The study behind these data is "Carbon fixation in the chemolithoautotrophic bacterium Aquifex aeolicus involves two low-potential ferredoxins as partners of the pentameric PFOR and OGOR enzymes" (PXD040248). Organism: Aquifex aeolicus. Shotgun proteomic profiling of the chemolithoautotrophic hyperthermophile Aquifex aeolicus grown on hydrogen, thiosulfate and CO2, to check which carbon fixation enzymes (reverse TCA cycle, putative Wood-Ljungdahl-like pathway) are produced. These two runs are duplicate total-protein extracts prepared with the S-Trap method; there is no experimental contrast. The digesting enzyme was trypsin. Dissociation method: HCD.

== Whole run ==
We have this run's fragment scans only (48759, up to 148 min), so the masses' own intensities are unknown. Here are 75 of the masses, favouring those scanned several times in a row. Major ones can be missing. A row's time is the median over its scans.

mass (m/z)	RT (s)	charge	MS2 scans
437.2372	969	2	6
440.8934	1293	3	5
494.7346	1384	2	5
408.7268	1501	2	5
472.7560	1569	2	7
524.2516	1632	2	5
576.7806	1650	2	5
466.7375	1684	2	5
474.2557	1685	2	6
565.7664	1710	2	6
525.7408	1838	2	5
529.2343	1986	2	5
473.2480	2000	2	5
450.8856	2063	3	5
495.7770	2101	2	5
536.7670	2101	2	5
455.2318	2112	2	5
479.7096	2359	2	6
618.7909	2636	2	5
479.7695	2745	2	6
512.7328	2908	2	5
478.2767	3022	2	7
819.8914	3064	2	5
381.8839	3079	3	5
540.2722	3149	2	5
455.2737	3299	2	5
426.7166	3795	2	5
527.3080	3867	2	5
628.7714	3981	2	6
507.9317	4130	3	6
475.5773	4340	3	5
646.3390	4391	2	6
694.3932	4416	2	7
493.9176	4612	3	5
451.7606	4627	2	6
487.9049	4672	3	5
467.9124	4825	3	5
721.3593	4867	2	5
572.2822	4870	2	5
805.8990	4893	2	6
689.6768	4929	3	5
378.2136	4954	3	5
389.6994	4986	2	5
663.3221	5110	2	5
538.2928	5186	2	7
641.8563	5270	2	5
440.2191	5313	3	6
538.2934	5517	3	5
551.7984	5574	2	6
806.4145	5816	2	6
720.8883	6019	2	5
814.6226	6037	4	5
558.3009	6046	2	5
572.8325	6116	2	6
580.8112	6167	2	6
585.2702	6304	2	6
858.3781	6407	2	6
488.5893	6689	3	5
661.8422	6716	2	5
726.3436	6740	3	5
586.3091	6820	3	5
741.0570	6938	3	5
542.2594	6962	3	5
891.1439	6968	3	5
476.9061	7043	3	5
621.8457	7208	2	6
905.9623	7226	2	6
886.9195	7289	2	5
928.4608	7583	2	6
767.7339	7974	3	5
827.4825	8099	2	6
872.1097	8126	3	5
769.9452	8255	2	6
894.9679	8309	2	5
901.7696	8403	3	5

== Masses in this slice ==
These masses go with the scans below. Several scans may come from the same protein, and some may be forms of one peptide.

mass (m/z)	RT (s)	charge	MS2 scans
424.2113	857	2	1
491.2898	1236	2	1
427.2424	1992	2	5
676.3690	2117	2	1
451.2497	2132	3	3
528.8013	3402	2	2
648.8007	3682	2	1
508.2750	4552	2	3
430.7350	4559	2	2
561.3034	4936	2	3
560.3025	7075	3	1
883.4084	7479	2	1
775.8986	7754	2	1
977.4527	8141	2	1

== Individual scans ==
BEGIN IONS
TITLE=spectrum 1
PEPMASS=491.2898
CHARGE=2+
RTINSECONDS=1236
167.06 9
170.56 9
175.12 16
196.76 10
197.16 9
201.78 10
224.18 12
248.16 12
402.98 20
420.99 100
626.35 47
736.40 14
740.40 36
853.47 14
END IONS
Annotated peaks: y6 at 626.35; y7 +N at 740.40; y8 +I at 853.47; b7 at 736.40; b2-H2O at 224.18
Possible peptides: {"KINPPDAVK": "confident, 99%"}
Source protein: Uncharacterized protein aq_377 (aq_377, O66699)

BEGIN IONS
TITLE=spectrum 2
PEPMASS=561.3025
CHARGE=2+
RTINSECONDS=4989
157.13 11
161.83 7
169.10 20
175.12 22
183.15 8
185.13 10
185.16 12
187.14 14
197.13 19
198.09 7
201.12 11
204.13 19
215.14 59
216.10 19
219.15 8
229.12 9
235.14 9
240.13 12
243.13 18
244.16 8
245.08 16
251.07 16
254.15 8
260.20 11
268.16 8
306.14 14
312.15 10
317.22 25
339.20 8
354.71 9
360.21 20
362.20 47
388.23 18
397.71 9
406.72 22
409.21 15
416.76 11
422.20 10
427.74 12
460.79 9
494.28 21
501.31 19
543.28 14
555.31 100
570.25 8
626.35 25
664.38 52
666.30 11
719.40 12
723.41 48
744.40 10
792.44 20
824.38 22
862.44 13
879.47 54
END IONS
Annotated peaks: y1 +R at 175.12; y3 +NV at 388.23; y4 +I at 501.31; y5 +Y at 664.38; y6 +Q at 792.44; y7 +S at 879.47; b2 +EL at 243.13; y7-NH3 at 862.44; b3-H2O at 312.15; a2 at 215.14
Possible peptides: {"ELSQYINVR": "confident, 99%"}
Source protein: Flagellar hook-associated protein 1 (flgK, O67578)

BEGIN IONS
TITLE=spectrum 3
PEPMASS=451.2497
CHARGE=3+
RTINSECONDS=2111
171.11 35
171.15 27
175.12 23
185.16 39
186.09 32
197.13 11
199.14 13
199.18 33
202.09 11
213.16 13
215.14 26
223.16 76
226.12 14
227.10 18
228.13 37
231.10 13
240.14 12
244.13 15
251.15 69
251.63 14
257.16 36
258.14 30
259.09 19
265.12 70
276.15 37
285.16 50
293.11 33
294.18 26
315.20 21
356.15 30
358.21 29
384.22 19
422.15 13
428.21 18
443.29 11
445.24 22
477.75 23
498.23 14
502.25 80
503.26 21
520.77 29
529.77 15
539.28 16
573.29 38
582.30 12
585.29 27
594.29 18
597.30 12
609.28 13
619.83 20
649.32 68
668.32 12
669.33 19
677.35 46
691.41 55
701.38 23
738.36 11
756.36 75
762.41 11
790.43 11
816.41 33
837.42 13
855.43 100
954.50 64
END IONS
Annotated peaks: y3 +PNK at 358.21; y4 +S at 445.24; y5 +H at 582.30; y6 +S at 669.33; y7 +S at 756.36; y8 +V at 855.43; y9 +V at 954.50; y9++ at 477.75; y13++ at 619.83; b2 +LG at 171.11; b3 +G at 228.13; y2-NH3 at 244.13; y7-H2O at 738.36; y8-H2O at 837.42; GGA internal at 186.09; GGAV internal at 285.16
Possible peptides: {"LGGAVVVSSHSPNK": "confident, 99%"}
Source protein: Uncharacterized protein aq_377 (aq_377, O66699)
Probably co-isolated: YEEIDKAPEEK, charge 3, m/z 450.89; its peaks: y2 at 276.15; b2 at 293.11; b3 at 422.15; y4 at 502.25; y5 at 573.29; y6 at 701.38; y7 at 816.41

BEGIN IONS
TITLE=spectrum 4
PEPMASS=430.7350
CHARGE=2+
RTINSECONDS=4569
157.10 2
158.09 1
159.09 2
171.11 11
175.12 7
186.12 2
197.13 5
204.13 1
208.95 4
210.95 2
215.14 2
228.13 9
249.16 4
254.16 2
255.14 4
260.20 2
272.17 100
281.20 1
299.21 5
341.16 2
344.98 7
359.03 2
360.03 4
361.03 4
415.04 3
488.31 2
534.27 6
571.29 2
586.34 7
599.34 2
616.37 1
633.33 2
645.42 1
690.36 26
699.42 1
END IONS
Annotated peaks: y1 +R at 175.12; y2 +P at 272.17; y4 +FD at 534.27; y5 +V at 633.33; y6 +G at 690.36; b2 +GI at 171.11; b3 +G at 228.13; y1-NH3 at 158.09; y2-H2O at 254.16; y2-NH3 at 255.14; b6-H2O at 571.29; GV internal at 157.10
Possible peptides: {"GIGVFDPR": "confident, 99%"}
Source protein: Uncharacterized protein aq_377 (aq_377, O66699)

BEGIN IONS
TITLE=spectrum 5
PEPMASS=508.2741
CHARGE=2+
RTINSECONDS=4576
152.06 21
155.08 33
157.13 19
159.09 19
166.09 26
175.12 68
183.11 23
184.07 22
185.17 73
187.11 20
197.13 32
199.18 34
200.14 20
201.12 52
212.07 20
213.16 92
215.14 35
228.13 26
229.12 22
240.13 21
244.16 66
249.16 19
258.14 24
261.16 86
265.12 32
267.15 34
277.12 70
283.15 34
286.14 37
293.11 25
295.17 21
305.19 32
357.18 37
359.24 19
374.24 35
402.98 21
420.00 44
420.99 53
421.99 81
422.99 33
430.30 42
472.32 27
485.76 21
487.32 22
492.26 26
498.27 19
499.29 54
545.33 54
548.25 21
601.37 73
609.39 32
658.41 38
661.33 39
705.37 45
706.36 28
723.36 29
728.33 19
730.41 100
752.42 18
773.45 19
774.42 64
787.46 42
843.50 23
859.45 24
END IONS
Annotated peaks: y2 +NK at 261.16; y3 +I at 374.24; y4 +L at 487.32; y4++ at 244.16; y5 +N at 601.37; y6 +E at 730.41; y7 +I at 843.50; b3 +GDI at 286.14; a3 at 258.14
Possible peptides: {"GDIENLINK": "confident, 99%"}
Source protein: Flagellar hook-associated protein 1 (flgK, O67578)
Probably co-isolated: NNELDLGIK, charge 2, m/z 508.27; its peaks: y4 at 430.30; y5 at 545.33; y6 at 658.41; y7 at 787.46

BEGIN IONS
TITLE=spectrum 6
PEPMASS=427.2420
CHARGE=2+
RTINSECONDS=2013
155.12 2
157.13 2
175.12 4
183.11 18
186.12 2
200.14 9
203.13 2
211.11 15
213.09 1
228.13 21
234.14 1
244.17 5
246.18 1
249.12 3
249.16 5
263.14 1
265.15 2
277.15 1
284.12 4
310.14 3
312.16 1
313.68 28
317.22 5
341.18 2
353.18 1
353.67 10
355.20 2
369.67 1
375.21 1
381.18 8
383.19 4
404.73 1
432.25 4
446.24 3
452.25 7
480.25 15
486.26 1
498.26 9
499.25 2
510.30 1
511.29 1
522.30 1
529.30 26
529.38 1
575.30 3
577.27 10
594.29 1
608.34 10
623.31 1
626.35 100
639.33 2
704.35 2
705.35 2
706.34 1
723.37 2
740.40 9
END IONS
Annotated peaks: y2 +VK at 246.18; y3 +A at 317.22; y4 +D at 432.25; y5 +P at 529.30; y5++ at 265.15; y6 +P at 626.35; y6++ at 313.68; y7 +N at 740.40; b2 +IN at 228.13; y6-H2O at 608.34; y7-NH3 at 723.37; b2-NH3 at 211.11; a2 at 200.14; PD internal at 213.09; PDA internal at 284.12; PPD internal at 310.14; PPDA internal at 381.18; PDAV internal at 383.19; PPDAV internal at 480.25
Possible peptides: {"INPPDAVK": "confident, 99%"}
Source protein: Uncharacterized protein aq_377 (aq_377, O66699)

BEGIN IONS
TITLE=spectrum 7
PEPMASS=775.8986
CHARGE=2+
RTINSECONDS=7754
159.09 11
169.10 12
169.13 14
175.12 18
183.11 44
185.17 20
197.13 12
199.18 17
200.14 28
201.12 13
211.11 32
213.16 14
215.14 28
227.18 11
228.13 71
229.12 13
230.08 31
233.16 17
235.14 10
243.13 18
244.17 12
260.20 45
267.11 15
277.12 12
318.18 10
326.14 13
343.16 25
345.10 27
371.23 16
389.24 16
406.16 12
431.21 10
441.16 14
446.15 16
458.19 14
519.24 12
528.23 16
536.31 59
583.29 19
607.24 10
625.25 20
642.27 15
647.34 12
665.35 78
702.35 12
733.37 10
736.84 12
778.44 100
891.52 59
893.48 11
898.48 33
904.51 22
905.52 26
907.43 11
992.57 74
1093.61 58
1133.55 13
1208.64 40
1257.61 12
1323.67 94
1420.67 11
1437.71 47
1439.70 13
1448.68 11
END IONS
Annotated peaks: y2 +LK at 260.20; y3 +E at 389.24; y4 +F at 536.31; y5 +E at 665.35; y6 +I at 778.44; y7 +L at 891.52; y8 +T at 992.57; y9 +T at 1093.61; y10 +D at 1208.64; y11 +D at 1323.67; y12 +N at 1437.71; b2 +IN at 228.13; b3 +D at 343.16; b4 +D at 458.19; y3-H2O at 371.23; y5-H2O at 647.34; b2-NH3 at 211.11; b3-NH3 at 326.14; b4-NH3 at 441.16; b6-H2O at 642.27; a2 at 200.14; TL-H2O internal at 197.13; LI-CO internal at 199.18; TL internal at 215.14; LI internal at 227.18; ND internal at 230.08; IE internal at 243.13; EF internal at 277.12; NDD internal at 345.10; EFE internal at 406.16; DTTL internal at 431.21; NDDT internal at 446.15; IEFE internal at 519.24
Possible peptides: {"INDDTTLIEFELK": "confident, 99%"}
Source protein: Uncharacterized protein aq_377 (aq_377, O66699)

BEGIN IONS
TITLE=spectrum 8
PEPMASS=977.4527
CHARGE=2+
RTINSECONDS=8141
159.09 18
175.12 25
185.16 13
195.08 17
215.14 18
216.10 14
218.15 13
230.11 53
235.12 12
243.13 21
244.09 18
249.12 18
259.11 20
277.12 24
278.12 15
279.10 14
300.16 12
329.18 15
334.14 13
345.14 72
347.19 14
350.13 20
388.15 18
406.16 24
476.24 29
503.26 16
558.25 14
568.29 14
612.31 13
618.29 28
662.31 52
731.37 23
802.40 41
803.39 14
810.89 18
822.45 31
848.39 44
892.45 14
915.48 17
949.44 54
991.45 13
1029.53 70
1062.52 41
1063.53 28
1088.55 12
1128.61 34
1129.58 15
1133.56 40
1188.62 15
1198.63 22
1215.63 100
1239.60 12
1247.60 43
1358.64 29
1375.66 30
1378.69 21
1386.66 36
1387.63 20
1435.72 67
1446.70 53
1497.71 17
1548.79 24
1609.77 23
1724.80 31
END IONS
Annotated peaks: y2 +AK at 218.15; y3 +E at 347.19; y4 +E at 476.24; y5 +W at 662.31; y6 +W at 848.39; y7 +T at 949.44; y8 +L at 1062.52; y9 +A at 1133.56; y10 +N at 1247.60; y11 +Q at 1375.66; y12 +A at 1446.70; y13 +Y at 1609.77; y14 +D at 1724.80; b2 +TQ at 230.11; b3 +D at 345.14; y3-H2O at 329.18; y11-NH3 at 1358.64; DYA internal at 350.13; immonium W at 159.09
Possible peptides: {"TQDYAQNALTWWEEAK": "confident, 99%"}
Source protein: Flagellar hook-associated protein 1 (flgK, O67578)

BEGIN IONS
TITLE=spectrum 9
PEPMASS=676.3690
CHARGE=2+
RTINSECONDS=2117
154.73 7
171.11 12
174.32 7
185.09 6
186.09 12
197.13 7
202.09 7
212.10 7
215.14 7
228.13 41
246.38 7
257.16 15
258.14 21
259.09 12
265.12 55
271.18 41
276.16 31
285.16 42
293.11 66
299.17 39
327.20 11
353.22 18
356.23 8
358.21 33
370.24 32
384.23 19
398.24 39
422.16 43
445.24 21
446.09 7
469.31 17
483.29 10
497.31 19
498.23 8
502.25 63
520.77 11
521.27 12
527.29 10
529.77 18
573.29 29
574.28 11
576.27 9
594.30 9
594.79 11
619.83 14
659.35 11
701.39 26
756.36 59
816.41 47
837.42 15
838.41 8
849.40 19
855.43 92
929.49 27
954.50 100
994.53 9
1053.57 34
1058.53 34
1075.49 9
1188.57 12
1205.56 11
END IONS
The same neutral mass as scan 3, at another charge and at about the same time. The peaks in common include scan 3's b2, b3, y3, y4, y7, y8, y9 and y13++.
Annotated peaks: y3 +PNK at 358.21; y4 +S at 445.24; y7 +SSH at 756.36; y8 +V at 855.43; y9 +V at 954.50; y10 +V at 1053.57; y10++ at 527.29; y13++ +GGA at 619.83; b2 +LG at 171.11; b3 +G at 228.13; b4 +A at 299.17; b5 +V at 398.24; b6 +V at 497.31; b11 at 994.53; y8-H2O at 837.42; y8-NH3 at 838.41; a4 at 271.18; a5 at 370.24; a6 at 469.31; GGA internal at 186.09; GGAV internal at 285.16; GAVV internal at 327.20
Possible peptides: {"LGGAVVVSSHSPNK": "confident, 99%"}
Source protein: Uncharacterized protein aq_377 (aq_377, O66699)
Probably co-isolated: YEEIDKAPEEK, charge 2, m/z 675.82; its peaks: y2 at 276.16; b2 at 293.11; b3 at 422.16; y4 at 502.25; y5 at 573.29; y6 at 701.39; y7 at 816.41; b7 at 849.40; y8 at 929.49; y9 at 1058.53; b9 at 1075.49

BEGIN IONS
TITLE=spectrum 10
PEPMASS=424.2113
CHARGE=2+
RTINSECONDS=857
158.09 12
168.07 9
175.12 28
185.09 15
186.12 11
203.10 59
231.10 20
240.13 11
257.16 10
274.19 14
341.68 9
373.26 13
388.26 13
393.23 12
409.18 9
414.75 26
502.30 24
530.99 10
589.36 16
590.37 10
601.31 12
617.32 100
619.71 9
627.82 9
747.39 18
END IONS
Annotated peaks: y1 +R at 175.12; y2 +V at 274.19; y3 +V at 373.26; y4 +E at 502.30; y5 +D at 617.32; b2 +TE at 231.10; y1-NH3 at 158.09; y2-NH3 at 257.16; a2 at 203.10
Possible peptides: {"TEDEVVR": "confident, 99%"}
Source protein: Uncharacterized protein aq_377 (aq_377, O66699)

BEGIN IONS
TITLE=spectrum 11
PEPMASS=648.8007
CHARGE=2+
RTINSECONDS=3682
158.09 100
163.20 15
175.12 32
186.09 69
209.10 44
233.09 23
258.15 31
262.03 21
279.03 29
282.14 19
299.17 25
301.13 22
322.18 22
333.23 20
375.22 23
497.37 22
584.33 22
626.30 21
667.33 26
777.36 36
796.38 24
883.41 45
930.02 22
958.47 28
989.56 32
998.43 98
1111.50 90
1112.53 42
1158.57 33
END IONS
Annotated peaks: y3 +VEK at 375.22; y5 +YE at 667.33; y6 +E at 796.38; y7 +S at 883.41; y8 +D at 998.43; y9 +L at 1111.50; b2 +NA at 186.09; b3 +L at 299.17; y2-H2O at 258.15; b3-NH3 at 282.14; a2 at 158.09
Possible peptides: {"NALDSEYEVEK": "confident, 99%"}
Source protein: Flagellar hook-associated protein 1 (flgK, O67578)

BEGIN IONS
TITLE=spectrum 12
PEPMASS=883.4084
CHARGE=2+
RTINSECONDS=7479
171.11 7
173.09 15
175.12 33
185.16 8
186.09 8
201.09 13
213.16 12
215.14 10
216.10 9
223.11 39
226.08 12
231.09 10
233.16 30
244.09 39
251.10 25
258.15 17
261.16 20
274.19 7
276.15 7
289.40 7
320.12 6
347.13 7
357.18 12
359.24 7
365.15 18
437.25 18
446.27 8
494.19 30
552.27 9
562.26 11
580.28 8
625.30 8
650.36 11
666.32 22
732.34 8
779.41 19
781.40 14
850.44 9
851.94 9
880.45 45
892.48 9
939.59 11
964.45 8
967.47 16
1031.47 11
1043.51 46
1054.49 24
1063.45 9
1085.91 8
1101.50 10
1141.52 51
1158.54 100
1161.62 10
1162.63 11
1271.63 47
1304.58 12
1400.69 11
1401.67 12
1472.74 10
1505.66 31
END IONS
Annotated peaks: y1 +R at 175.12; y2 +V at 274.19; y3 +Y at 437.25; y4 +D at 552.27; y5 +N at 666.32; y6 +I at 779.41; y7 +T at 880.45; y8 +Y at 1043.51; y9 +D at 1158.54; y10 +I at 1271.63; b2 +SY at 251.10; b3 +N at 365.15; b4 +E at 494.19; y9-NH3 at 1141.52; a2 at 223.11; TI internal at 215.14; NE-CO internal at 216.10; NE-H2O internal at 226.08; NE internal at 244.09; NEI internal at 357.18
Possible peptides: {"SYNEIDYTINDYVR at M+1": "confident, 99%"}
Source protein: Flagellar hook-associated protein 1 (flgK, O67578)

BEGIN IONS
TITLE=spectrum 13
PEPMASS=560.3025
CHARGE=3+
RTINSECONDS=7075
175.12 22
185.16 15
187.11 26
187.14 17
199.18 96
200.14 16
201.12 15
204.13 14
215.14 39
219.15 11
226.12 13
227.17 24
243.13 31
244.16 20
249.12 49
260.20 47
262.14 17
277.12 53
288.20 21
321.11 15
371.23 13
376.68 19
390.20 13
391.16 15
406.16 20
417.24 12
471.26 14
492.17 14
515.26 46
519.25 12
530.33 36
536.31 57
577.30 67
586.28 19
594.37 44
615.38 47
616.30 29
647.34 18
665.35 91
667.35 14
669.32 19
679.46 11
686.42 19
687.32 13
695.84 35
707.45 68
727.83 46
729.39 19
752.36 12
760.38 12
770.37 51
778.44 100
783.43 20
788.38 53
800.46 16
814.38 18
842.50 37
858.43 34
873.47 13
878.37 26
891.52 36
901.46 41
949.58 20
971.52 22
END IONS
Against scan 7, the neutral mass is about 128.10 Da heavier. Recurring here: that scan's y2, y4, y5, y6 and y7. Moved by the same mass: scan 7's b3 to 471.26 (b4 here), b4 to 586.28 (b5 here).
Annotated peaks: y2 +LK at 260.20; y4 +FE at 536.31; y5 +E at 665.35; y6 +I at 778.44; y7 +L at 891.52; b4 at 471.26; b5 +D at 586.28; b6 +T at 687.32; b7 +T at 788.38; b8 +L at 901.46; y3-H2O at 371.23; y5-H2O at 647.34; b6-H2O at 669.32; b7-H2O at 770.37; a7 at 760.38; IEF internal at 390.20; EFE internal at 406.16; IEFE internal at 519.25
Possible peptides: {"KINDDTTLIEFELK": "confident, 99%"}
Source protein: Uncharacterized protein aq_377 (aq_377, O66699)

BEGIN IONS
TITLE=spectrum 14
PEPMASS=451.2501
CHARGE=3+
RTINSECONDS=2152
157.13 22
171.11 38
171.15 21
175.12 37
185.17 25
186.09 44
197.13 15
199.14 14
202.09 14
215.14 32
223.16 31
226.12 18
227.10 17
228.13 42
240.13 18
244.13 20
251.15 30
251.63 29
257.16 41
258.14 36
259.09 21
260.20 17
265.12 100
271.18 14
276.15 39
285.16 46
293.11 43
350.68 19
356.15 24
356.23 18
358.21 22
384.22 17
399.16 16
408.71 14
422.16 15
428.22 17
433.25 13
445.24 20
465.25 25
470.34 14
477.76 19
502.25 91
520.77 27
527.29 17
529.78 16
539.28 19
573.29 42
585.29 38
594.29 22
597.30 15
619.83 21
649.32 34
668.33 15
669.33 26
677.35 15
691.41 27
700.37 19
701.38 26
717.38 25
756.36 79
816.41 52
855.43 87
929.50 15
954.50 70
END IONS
The same precursor as scan 3. Shared peaks include that scan's y3, y4, y6, y7, y8, y9, y9++ and y13++.
Annotated peaks: y3 +PNK at 358.21; y4 +S at 445.24; y6 +SH at 669.33; y7 +S at 756.36; y8 +V at 855.43; y8++ at 428.22; y9 +V at 954.50; y9++ at 477.76; y10++ +V at 527.29; y13++ +GGA at 619.83; b2 +LG at 171.11; b3 +G at 228.13; y2-NH3 at 244.13; GGA internal at 186.09; GGAV internal at 285.16; SSHS internal at 399.16
Possible peptides: {"LGGAVVVSSHSPNK": "confident, 99%"}
Source protein: Uncharacterized protein aq_377 (aq_377, O66699)
Probably co-isolated: YEEIDKAPEEK, charge 3, m/z 450.89; its peaks: y2 at 276.15; b2 at 293.11; b3 at 422.16; y4 at 502.25; y5 at 573.29; y6 at 701.38; y7 at 816.41; y8 at 929.50

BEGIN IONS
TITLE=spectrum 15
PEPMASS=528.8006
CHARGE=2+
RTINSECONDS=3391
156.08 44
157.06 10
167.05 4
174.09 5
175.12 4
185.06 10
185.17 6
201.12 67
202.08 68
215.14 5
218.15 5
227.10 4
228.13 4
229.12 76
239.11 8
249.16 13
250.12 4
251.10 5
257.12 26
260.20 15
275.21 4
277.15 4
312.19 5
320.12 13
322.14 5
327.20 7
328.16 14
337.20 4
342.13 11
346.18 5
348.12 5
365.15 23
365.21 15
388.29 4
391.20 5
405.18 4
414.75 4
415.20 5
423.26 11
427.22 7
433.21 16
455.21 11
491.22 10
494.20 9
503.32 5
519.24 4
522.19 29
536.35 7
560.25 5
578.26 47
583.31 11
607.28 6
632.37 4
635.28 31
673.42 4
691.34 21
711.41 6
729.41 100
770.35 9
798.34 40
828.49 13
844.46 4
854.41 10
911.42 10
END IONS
Annotated peaks: y2 +KK at 275.21; y3 +L at 388.29; y4 +D at 503.32; y5 +E at 632.37; y6 +P at 729.41; y6++ at 365.21; y7 +V at 828.49; y7++ at 414.75; b2 +DL at 229.12; y6-H2O at 711.41; a2 at 201.12; PED internal at 342.13; PEDL internal at 455.21; PEDLK internal at 583.31
Possible peptides: {"DLVPEDLKK": "confident, 99%"}
Source protein: Uncharacterized protein aq_377 (aq_377, O66699)

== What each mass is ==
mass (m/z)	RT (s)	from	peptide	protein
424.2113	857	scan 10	TEDEVVR	aq_377
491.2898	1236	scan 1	KINPPDAVK	aq_377
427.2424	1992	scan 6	INPPDAVK	aq_377
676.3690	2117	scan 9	LGGAVVVSSHSPNK	aq_377
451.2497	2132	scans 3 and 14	LGGAVVVSSHSPNK	aq_377
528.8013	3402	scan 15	DLVPEDLKK	aq_377
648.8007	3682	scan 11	NALDSEYEVEK	flgK
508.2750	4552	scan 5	GDIENLINK	flgK
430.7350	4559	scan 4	GIGVFDPR	aq_377
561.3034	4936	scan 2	ELSQYINVR	flgK
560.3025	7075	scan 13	KINDDTTLIEFELK	aq_377
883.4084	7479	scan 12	SYNEIDYTINDYVR at M+1	flgK
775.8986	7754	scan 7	INDDTTLIEFELK	aq_377
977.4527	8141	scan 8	TQDYAQNALTWWEEAK	flgK

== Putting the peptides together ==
- Scans 1, 3, 4, 6, 7, 9, 10, 13, 14 and 15: 8 peptides of Uncharacterized protein aq_377 (aq_377, O66699). These scans cover residues 7-13, 18-31, 33-49 and 80-101 of its 111 residues.
- Scans 2, 5, 8, 11 and 12: 5 peptides of Flagellar hook-associated protein 1 (flgK, O67578). These scans cover residues 148-161, 204-212, 274-282, 333-348 and 363-373 of its 426 residues.